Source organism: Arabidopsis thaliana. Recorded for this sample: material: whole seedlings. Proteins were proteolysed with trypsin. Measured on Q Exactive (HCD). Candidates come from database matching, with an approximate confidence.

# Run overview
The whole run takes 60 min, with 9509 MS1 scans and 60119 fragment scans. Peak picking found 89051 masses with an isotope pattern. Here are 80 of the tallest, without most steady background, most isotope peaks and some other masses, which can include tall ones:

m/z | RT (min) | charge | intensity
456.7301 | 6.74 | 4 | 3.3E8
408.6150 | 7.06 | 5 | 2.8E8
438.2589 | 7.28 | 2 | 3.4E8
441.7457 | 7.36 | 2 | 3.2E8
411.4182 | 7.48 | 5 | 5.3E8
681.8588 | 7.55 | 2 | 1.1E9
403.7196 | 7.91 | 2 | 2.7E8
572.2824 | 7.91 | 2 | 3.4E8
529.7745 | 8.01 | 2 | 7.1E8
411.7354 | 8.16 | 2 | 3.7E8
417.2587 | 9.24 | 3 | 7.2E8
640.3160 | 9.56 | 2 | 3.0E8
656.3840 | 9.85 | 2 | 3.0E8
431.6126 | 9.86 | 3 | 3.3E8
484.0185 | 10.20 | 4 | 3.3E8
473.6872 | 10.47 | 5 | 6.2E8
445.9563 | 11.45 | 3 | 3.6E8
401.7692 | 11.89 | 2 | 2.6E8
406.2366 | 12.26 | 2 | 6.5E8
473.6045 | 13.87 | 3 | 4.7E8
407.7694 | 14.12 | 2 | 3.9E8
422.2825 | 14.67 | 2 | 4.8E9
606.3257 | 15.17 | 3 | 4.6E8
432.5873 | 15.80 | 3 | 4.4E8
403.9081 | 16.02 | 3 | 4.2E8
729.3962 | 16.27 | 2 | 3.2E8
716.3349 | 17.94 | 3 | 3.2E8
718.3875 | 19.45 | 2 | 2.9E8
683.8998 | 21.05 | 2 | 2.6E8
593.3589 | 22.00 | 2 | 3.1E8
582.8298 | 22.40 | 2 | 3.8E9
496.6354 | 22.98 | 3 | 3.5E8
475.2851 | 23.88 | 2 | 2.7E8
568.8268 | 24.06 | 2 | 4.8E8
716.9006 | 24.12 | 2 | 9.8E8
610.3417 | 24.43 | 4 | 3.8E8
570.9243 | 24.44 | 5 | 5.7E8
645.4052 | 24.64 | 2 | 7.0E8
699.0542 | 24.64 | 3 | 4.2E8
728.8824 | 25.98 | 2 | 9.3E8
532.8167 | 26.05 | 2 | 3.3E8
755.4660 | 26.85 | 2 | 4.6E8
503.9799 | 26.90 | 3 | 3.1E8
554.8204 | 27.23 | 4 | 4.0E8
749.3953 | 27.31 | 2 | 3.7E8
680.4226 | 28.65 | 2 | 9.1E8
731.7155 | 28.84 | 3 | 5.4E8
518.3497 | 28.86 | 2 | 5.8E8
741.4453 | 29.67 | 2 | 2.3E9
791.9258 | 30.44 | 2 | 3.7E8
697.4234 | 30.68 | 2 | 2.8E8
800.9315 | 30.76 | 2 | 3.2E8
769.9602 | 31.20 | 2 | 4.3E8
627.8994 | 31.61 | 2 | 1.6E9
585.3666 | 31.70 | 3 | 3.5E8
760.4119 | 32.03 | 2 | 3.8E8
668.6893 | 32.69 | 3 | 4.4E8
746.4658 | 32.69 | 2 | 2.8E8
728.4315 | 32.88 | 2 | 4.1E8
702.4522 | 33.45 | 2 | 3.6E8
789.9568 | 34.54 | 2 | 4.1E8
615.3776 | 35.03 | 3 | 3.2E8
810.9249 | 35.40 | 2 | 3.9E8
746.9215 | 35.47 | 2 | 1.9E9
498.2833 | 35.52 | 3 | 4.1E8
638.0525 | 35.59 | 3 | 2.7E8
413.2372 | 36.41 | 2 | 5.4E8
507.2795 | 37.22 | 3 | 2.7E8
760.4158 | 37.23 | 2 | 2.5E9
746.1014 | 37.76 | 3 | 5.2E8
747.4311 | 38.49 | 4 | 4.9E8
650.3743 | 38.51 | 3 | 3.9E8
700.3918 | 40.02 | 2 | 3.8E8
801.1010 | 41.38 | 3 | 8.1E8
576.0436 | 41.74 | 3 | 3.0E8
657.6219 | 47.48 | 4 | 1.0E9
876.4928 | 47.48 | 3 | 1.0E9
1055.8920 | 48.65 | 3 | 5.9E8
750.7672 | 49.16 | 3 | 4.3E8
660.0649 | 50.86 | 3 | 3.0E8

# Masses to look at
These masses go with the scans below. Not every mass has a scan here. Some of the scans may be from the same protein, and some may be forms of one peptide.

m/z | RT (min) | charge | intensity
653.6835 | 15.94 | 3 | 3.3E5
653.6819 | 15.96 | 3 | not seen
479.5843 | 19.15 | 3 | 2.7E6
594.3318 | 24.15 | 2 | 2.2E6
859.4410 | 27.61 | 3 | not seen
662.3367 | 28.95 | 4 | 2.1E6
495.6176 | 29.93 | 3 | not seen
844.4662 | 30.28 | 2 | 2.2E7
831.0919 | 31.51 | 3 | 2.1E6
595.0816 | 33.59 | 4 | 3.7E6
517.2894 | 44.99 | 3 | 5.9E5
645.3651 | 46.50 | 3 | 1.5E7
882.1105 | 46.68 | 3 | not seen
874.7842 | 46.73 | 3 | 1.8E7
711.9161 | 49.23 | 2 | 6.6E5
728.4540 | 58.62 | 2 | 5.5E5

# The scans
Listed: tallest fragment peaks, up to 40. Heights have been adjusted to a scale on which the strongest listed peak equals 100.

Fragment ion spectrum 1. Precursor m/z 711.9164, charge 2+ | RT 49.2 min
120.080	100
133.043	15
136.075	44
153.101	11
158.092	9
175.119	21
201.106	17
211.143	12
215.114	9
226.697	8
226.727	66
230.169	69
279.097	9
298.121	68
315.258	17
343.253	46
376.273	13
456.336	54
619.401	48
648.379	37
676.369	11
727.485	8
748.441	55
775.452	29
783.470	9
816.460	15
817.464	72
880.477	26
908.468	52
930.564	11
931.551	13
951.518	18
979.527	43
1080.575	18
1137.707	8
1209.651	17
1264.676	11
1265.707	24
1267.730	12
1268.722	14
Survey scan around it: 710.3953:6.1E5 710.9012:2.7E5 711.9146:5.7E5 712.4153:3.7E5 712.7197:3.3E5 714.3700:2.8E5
Ion assignments: Imm-F (120.08), whole tag (230.17), b1 (343.25), b7 (979.53), y6 (648.38), b5 (775.45), y1 (175.12), y10 (1080.58), a1 (315.26), y2-NH3 (215.11), y1-NH3 (158.09)
Assignment: [TMT6plex]-IGFLDFGIVGR
Confidence: probable
Protein: Uncharacterized aarF domain-containing protein kinase At5g05200, chloroplastic (At5g05200, Q9ASX5)

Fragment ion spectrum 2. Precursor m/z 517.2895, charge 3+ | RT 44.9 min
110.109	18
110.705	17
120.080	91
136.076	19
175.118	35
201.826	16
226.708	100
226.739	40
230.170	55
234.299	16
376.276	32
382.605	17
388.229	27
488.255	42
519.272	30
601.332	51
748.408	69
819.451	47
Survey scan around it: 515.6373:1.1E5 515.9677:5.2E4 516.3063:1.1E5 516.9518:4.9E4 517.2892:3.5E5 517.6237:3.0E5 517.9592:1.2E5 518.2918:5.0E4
Ion assignments: Imm-F (120.08), b4 (748.41), whole tag (230.17), b3 (601.33), b5 (819.45), b2 (488.26), y1 (175.12), y5 (519.27), y4 (388.23)
Assignment: [TMT6plex]-EEIFAVIMVGGR
Confidence: confident
Protein: Large ribosomal subunit protein bL21c (RPL21, P51412)

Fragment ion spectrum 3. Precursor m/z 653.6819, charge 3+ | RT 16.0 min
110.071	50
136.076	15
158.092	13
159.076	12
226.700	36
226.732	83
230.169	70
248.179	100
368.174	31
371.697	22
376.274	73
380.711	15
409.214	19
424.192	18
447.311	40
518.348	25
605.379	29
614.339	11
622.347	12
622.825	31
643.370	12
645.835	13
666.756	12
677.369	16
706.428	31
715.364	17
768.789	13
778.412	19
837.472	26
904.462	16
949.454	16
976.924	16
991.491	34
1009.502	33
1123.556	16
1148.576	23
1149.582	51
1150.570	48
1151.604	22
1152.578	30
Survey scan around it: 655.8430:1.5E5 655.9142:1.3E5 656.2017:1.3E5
Ion assignments: y1 (376.27), whole tag (230.17), y2 (447.31), b9-H2O (991.49), b9 (1009.50), y5 (706.43), y4 (605.38), y6 (837.47), y3 (518.35), b6 (778.41), b5 (677.37), b8-H2O (904.46)
Assignment: [TMT6plex]-TGSTTTGSSIMTSAAK[TMT6plex]
Confidence: confident
Protein: Aminoaldehyde dehydrogenase ALDH10A9, peroxisomal (ALDH10A9, Q9STS1)

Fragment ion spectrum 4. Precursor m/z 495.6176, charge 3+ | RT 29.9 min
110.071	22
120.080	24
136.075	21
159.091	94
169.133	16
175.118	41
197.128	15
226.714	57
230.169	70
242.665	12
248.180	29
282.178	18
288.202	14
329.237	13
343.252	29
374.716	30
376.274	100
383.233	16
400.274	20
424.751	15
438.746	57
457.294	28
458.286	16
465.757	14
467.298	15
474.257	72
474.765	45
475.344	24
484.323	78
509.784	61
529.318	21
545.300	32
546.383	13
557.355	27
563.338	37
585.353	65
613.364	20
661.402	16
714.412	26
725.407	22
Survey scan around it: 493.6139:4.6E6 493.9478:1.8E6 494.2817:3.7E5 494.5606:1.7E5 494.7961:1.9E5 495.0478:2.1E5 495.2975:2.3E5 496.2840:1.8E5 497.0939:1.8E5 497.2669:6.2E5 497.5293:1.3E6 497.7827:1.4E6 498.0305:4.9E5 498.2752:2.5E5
Ion assignments: Imm-W (159.09), y4 (484.32), whole tag (230.17), b4 (585.35), y1 (175.12), b1 (343.25), b3 (457.29), a4 (557.36), y6 (714.41), b2 (400.27), y5 (613.36), y4-NH3 (467.30), y2 (288.20), y4(2+) (242.67)
Assignment: [TMT6plex]-IGGQWTEPVLR
Confidence: confident
Protein: Aminoaldehyde dehydrogenase ALDH10A9, peroxisomal (ALDH10A9, Q9STS1)

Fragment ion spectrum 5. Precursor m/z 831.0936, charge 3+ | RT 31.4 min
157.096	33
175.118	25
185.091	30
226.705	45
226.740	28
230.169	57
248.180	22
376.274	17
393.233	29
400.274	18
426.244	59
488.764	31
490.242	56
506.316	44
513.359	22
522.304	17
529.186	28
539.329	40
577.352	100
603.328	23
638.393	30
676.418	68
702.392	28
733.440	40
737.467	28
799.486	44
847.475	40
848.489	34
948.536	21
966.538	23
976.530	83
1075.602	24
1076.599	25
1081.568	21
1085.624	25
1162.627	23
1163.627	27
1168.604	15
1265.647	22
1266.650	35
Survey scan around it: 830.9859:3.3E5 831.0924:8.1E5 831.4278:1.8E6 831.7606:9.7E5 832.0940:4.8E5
Ion assignments: b3 (577.35), b7 (976.53), b4 (676.42), y4-CH4SO (426.24), whole tag (230.17), y4 (490.24), b2 (506.32), b6 (847.48), y5-CH4SO (539.33), b5 (733.44), b6 13C (848.49), int. VG (157.10), y6-CH4SO (638.39), int. SP (185.09), b1 (393.23), int. PSN[Deamidated]GGD (529.19), y7-CH4SO (737.47), y6 (702.39), b9 13C (1163.63), y1 (175.12), b8 13C (1076.60), b8 (1075.60), b9 (1162.63), y10-CH4SO (966.54), y5 (603.33), y13-CH4SO (1265.65), y11-CH4SO (1081.57), a7 (948.54), y12-CH4SO (1168.60)
Assignment: [TMT6plex]-YIAVGNEVSPSN[Deamidated]GGDVVLPAM[Oxidation]R
Confidence: likely
Runners-up: [TMT6plex]-YIAVGNEVSPSNGGDVVLPAM[Oxidation]R with an M+1 precursor - unlikely
Protein: Probable glucan endo-1,3-beta-glucosidase At4g16260 (At4g16260, Q8VZJ2)

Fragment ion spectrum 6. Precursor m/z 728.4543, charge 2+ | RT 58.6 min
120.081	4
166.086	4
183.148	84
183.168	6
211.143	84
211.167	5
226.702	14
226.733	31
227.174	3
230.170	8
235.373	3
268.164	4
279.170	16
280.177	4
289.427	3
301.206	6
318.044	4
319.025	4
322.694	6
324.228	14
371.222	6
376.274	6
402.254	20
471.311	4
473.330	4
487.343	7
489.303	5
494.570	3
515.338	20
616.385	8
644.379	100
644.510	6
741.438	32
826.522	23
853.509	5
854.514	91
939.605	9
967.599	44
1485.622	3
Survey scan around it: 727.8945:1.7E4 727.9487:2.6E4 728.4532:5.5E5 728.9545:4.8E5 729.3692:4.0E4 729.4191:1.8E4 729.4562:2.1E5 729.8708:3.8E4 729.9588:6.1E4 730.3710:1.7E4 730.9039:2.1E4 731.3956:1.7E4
Ion assignments: b4 (644.38), b6 (854.51), int. PI-CO (183.15), int. PI (211.14), b7 (967.60), b5 (741.44), a6 (826.52), b2 (402.25), b3 (515.34), y2 (279.17), int. PII (324.23), a7 (939.61), whole tag (230.17), a4 (616.39), a3 (487.34), b1 (301.21), y4 (489.30), Imm-F (120.08), y2 13C (280.18), y1 (166.09), int. II (227.17)
Assignment: [TMT6plex]-ATIEPIIPIIF
Confidence: confident
Protein: Kinesin-like protein KIN-13A (KIN13A, Q940B8)

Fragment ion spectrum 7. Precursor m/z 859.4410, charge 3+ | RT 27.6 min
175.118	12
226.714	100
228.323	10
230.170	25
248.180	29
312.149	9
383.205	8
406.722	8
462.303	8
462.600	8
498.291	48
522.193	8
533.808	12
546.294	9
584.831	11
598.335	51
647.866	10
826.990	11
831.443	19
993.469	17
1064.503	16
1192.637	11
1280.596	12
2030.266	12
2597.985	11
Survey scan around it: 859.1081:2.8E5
Ion assignments: b9(2+) (598.34), b7(2+) (498.29), whole tag (230.17), y9 (993.47), y10 (1064.50), b8(2+) (533.81), y12 (1280.60), y1 (175.12), b10(2+) (647.87), y5 (546.29)
Assignment: [TMT6plex]-RNPLGLDAEVSEAGENFSVGQR with an M+2 precursor
Confidence: probable
Protein: ABC transporter C family member 2 (ABCC2, Q42093)

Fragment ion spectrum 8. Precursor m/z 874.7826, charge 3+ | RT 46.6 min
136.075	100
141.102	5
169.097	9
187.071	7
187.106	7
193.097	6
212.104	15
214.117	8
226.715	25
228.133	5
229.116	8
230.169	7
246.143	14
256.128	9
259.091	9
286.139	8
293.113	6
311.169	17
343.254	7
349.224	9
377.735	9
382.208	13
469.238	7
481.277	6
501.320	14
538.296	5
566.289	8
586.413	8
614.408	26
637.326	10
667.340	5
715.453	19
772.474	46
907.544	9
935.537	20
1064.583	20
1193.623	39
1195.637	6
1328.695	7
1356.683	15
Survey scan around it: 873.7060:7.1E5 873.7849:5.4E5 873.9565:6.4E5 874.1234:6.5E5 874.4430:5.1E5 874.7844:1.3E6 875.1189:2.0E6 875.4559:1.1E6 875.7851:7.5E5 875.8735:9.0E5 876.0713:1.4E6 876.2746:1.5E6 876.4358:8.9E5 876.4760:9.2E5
Ion assignments: Imm-Y (136.08), b6 (772.47), b9 (1193.62), b4 (614.41), b7 (935.54), b8 (1064.58), b5 (715.45), int. PNV (311.17), int. PN (212.10), b10 (1356.68), y2 (246.14), b3 (501.32), int. PNVA (382.21), int. PAS (256.13), int. EE (259.09), int. PA (169.10), a7 (907.54), int. PASPNV (566.29), int. VGE (286.14), a4 (586.41), y2-NH3 (229.12), int. NV (214.12), a10 (1328.70), whole tag (230.17), int. GE (187.07), b1 (343.25), int. YE (293.11), int. PNVAV (481.28), int. PA-CO (141.10), int. PNVAVG (538.30), y2-H2O (228.13)
Assignment: [TMT6plex]-ITGITGYEEYPASPNVAVGEVNL
Confidence: probable
Protein: Large ribosomal subunit protein bL21c (RPL21, P51412)

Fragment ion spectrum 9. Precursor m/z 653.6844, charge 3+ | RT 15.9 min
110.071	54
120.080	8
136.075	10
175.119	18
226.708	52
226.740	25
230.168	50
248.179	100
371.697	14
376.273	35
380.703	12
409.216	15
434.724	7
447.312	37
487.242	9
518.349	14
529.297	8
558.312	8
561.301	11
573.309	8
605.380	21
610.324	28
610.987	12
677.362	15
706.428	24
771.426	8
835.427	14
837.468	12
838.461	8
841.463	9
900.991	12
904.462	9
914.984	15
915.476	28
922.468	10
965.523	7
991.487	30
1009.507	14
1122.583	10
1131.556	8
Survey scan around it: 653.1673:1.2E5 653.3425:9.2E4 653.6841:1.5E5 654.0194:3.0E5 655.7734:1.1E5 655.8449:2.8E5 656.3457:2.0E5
The same precursor as scan 3 and at about the same time. Shared peaks include scan 3's b5, b9, y1, y2, y3, y4, y5 and y6.
Ion assignments: whole tag (230.17), y2 (447.31), y1 (376.27), b9-H2O (991.49), y5 (706.43), y4 (605.38), b5 (677.36), y3 (518.35), b7 (835.43), b9 (1009.51), y6 (837.47), b10 (1122.58), b8 (922.47), b8-H2O (904.46), y6 13C (838.46), b4-H2O (558.31)
Assignment: [TMT6plex]-TGSTTTGSSIMTSAAK[TMT6plex]
Confidence: confident
Protein: Aminoaldehyde dehydrogenase ALDH10A9, peroxisomal (ALDH10A9, Q9STS1)

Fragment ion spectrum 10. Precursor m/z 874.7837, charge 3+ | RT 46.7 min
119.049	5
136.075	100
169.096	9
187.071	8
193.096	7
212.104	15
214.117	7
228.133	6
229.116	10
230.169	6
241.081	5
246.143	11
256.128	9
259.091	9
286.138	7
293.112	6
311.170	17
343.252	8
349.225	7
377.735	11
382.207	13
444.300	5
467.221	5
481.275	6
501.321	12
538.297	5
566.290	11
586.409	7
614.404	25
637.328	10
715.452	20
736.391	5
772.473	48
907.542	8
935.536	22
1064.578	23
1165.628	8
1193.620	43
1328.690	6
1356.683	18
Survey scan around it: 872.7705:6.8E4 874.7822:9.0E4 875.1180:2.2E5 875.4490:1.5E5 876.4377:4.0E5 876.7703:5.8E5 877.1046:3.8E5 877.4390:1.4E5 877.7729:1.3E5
Same precursor as scan 8 and at about the same time. Shared peaks include scan 8's b4, b5, b6, b7, b8, b9, b10 and y2.
Ion assignments: Imm-Y (136.08), b6 (772.47), b9 (1193.62), b4 (614.40), b8 (1064.58), b7 (935.54), b5 (715.45), b10 (1356.68), int. PNV (311.17), int. PN (212.10), int. PNVA (382.21), b3 (501.32), int. PASPNV (566.29), y2 (246.14), y2-NH3 (229.12), int. PAS (256.13), int. EE (259.09), int. PA (169.10), a7 (907.54), int. GE (187.07), a9 (1165.63), b1 (343.25), int. NV (214.12), a4 (586.41), int. VGE (286.14), int. YE (293.11), a10 (1328.69), int. PNVAV (481.28), y2-H2O (228.13), whole tag (230.17), b2 (444.30), int. EE-H2O (241.08), int. PNVAVG (538.30), int. PASPN (467.22)
Assignment: [TMT6plex]-ITGITGYEEYPASPNVAVGEVNL
Confidence: confident
Protein: Large ribosomal subunit protein bL21c (RPL21, P51412)

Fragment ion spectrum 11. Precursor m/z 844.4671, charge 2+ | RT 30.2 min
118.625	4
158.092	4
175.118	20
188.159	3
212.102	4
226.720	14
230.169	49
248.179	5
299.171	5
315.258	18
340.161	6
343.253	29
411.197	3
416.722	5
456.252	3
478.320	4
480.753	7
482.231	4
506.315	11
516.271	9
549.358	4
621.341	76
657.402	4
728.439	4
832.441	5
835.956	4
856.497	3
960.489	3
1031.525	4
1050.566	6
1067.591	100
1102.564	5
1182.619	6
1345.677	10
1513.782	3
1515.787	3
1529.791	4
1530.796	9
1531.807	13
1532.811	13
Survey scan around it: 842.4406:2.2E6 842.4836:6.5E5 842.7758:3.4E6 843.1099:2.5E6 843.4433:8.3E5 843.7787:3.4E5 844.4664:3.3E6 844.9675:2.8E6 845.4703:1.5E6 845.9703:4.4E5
Ion assignments: y10 (1067.59), b3 (621.34), whole tag (230.17), b1 (343.25), y1 (175.12), a1 (315.26), b2 (506.32), y12 (1345.68), y10-NH3 (1050.57), int. PNQ (340.16), y11 (1182.62), int. ALN (299.17), b5 (832.44), b8 (1102.56), int. PN (212.10), b7 (1031.53), y7 (728.44), a2 (478.32), y1-NH3 (158.09), y6 (657.40), precursor-NH3(2+) (835.96), int. PNQAA (482.23), y8 (856.50), b6 (960.49), y4-NH3 (456.25), int. PNQA (411.20)
Assignment: [TMT6plex]-LYDPNQAALNALR
Confidence: confident
Protein: Probable glucan endo-1,3-beta-glucosidase At4g16260 (At4g16260, Q8VZJ2)

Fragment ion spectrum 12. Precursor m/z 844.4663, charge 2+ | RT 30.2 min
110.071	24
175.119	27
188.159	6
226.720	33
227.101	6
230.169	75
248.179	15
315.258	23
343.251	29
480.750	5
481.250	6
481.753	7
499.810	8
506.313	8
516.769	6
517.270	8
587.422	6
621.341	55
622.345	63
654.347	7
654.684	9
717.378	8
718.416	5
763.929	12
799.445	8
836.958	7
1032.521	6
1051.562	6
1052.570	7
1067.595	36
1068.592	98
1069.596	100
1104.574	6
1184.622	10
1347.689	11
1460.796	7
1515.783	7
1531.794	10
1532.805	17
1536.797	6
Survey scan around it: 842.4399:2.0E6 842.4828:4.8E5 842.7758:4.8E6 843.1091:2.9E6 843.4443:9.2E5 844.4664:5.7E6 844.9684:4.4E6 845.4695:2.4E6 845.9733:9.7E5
The same precursor as scan 11 and at about the same time. Shared peaks include scan 11's b1, b2, b3, y1 and y10.
Ion assignments: whole tag (230.17), b3 (621.34), y10 (1067.60), b1 (343.25), y1 (175.12), a1 (315.26), b2 (506.31), b4 (718.42)
Assignment: [TMT6plex]-LYDPNQAALNALR
Confidence: probable
Protein: Probable glucan endo-1,3-beta-glucosidase At4g16260 (At4g16260, Q8VZJ2)

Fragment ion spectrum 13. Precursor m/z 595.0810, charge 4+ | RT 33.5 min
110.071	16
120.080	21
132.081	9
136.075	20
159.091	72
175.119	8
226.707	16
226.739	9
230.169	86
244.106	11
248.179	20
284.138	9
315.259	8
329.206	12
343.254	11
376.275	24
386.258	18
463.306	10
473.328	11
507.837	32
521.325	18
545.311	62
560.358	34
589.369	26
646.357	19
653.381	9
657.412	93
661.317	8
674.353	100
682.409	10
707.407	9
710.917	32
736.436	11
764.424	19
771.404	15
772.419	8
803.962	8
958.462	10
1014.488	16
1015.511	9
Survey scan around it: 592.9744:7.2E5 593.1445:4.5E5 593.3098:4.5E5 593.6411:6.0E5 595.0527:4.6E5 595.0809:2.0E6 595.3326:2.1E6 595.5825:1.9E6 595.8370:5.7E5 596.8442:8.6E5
Ion assignments: b4 (674.35), y4 (657.41), whole tag (230.17), Imm-W (159.09), b3 (545.31), y3 (560.36), y8(2+) (710.92), y5(2+) (507.84), y6(2+) (589.37), y1 (376.28), Imm-Y (136.08), a4 (646.36), int. GWYK[TMT6plex] (764.42), int. YK[TMT6plex] (521.33), b5 (771.40), y4(2+) (329.21), b1 (343.25), int. WG (244.11), y7(2+) (682.41), y2 (463.31), int. PW (284.14), int. WYK[TMT6plex] (707.41), y9(2+) (803.96), a1 (315.26), b5 13C (772.42)
Assignment: [TMT6plex]-ISDEPWGWYK[TMT6plex]PPSK[TMT6plex]
Confidence: confident
Protein: Aminoaldehyde dehydrogenase ALDH10A9, peroxisomal (ALDH10A9, Q9STS1)

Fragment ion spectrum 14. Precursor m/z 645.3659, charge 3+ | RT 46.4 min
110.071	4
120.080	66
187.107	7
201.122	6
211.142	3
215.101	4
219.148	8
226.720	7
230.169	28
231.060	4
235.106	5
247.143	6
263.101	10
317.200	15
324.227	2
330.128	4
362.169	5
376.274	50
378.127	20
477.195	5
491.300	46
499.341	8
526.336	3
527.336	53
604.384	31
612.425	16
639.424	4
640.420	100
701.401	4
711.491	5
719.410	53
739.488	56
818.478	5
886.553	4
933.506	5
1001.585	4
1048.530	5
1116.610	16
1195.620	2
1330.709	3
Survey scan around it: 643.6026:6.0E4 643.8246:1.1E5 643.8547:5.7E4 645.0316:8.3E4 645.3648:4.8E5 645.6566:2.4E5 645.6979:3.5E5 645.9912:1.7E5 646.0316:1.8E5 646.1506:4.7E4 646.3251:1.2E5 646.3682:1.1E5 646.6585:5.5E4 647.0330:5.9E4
Ion assignments: b4 (640.42), Imm-F (120.08), b5 (739.49), y4 (719.41), b3 (527.34), y1 (376.27), y2 (491.30), y3 (604.38), whole tag (230.17), int. FDD (378.13), b8 (1116.61), a4 (612.43), b1 (317.20), int. FD (263.10), int. VF-CO (219.15), a3 (499.34), int. DV-CO (187.11), int. VF (247.14), y5 (818.48), a5 (711.49), int. VFDD (477.20), y6 (933.51), int. VFD (362.17), int. FD-CO (235.11), y7 (1048.53), b6 (886.55), int. DV (215.10), int. DD (231.06), b7 (1001.59), int. DDV (330.13), y4-H2O (701.40), b10 (1330.71), int. PL (211.14), int. PLI (324.23)
Assignment: [TMT6plex]-SPLIVFDDVDLDK[TMT6plex]
Confidence: possible
Runners-up: [TMT6plex]-SPIIVFDDVDIDK[TMT6plex] - possible
Protein: Aminoaldehyde dehydrogenase ALDH10A9, peroxisomal (ALDH10A9, Q9STS1) (or a close relative)

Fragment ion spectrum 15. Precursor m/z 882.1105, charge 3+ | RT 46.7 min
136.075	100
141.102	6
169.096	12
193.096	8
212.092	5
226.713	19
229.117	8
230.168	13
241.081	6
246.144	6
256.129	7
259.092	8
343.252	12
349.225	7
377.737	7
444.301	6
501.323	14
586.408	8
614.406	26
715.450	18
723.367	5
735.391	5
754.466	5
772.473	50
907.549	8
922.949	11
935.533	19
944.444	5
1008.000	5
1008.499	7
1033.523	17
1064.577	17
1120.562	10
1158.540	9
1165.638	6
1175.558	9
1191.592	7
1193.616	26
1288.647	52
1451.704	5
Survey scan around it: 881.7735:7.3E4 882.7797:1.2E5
Relative to scan 10, this peptide measures about 21.98 Da heavier. Shared peaks include scan 10's b3, b4, b5, b6, b7, b8, b9 and y2.
Ion assignments: Imm-Y (136.08), y13 (1288.65), b6 (772.47), b9 (1193.62), b4 (614.41), b7 (935.53), b5 (715.45), y10 (1033.52), b8 (1064.58), b3 (501.32), whole tag (230.17), b1 (343.25), int. PA (169.10), y11 (1120.56), a7 (907.55), y2-NH3 (229.12), a4 (586.41), int. EE (259.09), y12 (1191.59), int. PAS (256.13), int. PA-CO (141.10), b2 (444.30), y2 (246.14), int. EE-H2O (241.08), a9 (1165.64), y7 (723.37), y14 (1451.70), b6-H2O (754.47)
Assignment: [TMT6plex]-ITGITGYEEYPASPNVAVGEVNL with a sodium ion in place of a proton (+21.982 Da); the site is not settled
Confidence: probable
Protein: Large ribosomal subunit protein bL21c (RPL21, P51412)

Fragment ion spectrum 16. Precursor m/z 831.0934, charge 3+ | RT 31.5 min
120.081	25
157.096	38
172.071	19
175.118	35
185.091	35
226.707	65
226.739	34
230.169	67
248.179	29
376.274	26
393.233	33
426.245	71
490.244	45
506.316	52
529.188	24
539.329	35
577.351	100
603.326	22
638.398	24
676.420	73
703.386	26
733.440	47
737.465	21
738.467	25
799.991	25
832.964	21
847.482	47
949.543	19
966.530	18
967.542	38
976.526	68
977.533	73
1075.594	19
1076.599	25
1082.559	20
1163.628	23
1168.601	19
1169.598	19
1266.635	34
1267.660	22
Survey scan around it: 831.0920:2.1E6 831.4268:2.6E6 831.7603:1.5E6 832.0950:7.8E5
Ion assignments: b3 (577.35), b4 (676.42), b7 13C (977.53), y4-CH4SO (426.25), b7 (976.53), whole tag (230.17), b2 (506.32), b6 (847.48), b5 (733.44), y4 (490.24), y5-CH4SO (539.33), y1 (175.12), b1 (393.23), b8 13C (1076.60), y6-CH4SO (638.40), int. PSN[Deamidated]GGD (529.19), y5 (603.33), y7-CH4SO (737.47), y12-CH4SO 13C (1169.60), y12-CH4SO (1168.60), b8 (1075.59), y10-CH4SO (966.53)
Assignment: [TMT6plex]-YIAVGNEVSPSN[Deamidated]GGDVVLPAM[Oxidation]R
Confidence: likely
Runners-up: [TMT6plex]-YIAVGNEVSPSNGGDVVLPAM[Oxidation]R with an M+1 precursor - unlikely
Protein: Probable glucan endo-1,3-beta-glucosidase At4g16260 (At4g16260, Q8VZJ2)

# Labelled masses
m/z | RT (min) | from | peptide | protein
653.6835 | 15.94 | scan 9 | [TMT6plex]-TGSTTTGSSIMTSAAK[TMT6plex] | ALDH10A9
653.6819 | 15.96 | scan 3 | [TMT6plex]-TGSTTTGSSIMTSAAK[TMT6plex] | ALDH10A9
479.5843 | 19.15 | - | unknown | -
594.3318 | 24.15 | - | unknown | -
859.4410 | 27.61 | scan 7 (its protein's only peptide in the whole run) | [TMT6plex]-RNPLGLDAEVSEAGENFSVGQR with an M+2 precursor | ABCC2 (rests on one peptide)
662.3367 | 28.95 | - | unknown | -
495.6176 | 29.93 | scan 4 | [TMT6plex]-IGGQWTEPVLR | ALDH10A9
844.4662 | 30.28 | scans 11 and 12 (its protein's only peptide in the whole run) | [TMT6plex]-LYDPNQAALNALR | At4g16260 (rests on one peptide)
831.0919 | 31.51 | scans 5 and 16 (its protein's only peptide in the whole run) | [TMT6plex]-YIAVGNEVSPSN[Deamidated]GGDVVLPAM[Oxidation]R (uncertain) | At4g16260 (rests on one peptide)
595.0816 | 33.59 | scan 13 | [TMT6plex]-ISDEPWGWYK[TMT6plex]PPSK[TMT6plex] | ALDH10A9
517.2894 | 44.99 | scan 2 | [TMT6plex]-EEIFAVIMVGGR | RPL21
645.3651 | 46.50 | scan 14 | [TMT6plex]-SPLIVFDDVDLDK[TMT6plex] (I or L uncertain) | ALDH10A9 (or a close relative)
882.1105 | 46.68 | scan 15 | [TMT6plex]-ITGITGYEEYPASPNVAVGEVNL with a sodium ion in place of a proton (+21.982 Da); the site is not settled | RPL21
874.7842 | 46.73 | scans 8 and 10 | [TMT6plex]-ITGITGYEEYPASPNVAVGEVNL | RPL21
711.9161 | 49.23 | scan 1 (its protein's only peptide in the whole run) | [TMT6plex]-IGFLDFGIVGR | At5g05200 (rests on one peptide)
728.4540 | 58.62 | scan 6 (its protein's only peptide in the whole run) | [TMT6plex]-ATIEPIIPIIF | KIN13A (rests on one peptide)

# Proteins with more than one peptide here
- Scans 2, 8, 10 and 15: 2 peptides of Large ribosomal subunit protein bL21c (RPL21, P51412). These scans cover residues 98-109 and 198-220 of its 220 residues.
- Scans 3, 4, 9, 13 and 14: 4 peptides of Aminoaldehyde dehydrogenase ALDH10A9, peroxisomal (ALDH10A9, Q9STS1). These scans cover residues 12-22, 237-252, 265-277 and 489-502 of its 503 residues. 1 of the peptides could also come from a close relative.
- Scans 5, 11, 12 and 16: 2 peptides of Probable glucan endo-1,3-beta-glucosidase At4g16260 (At4g16260, Q8VZJ2). These scans cover residues 55-67 and 110-131 of its 344 residues.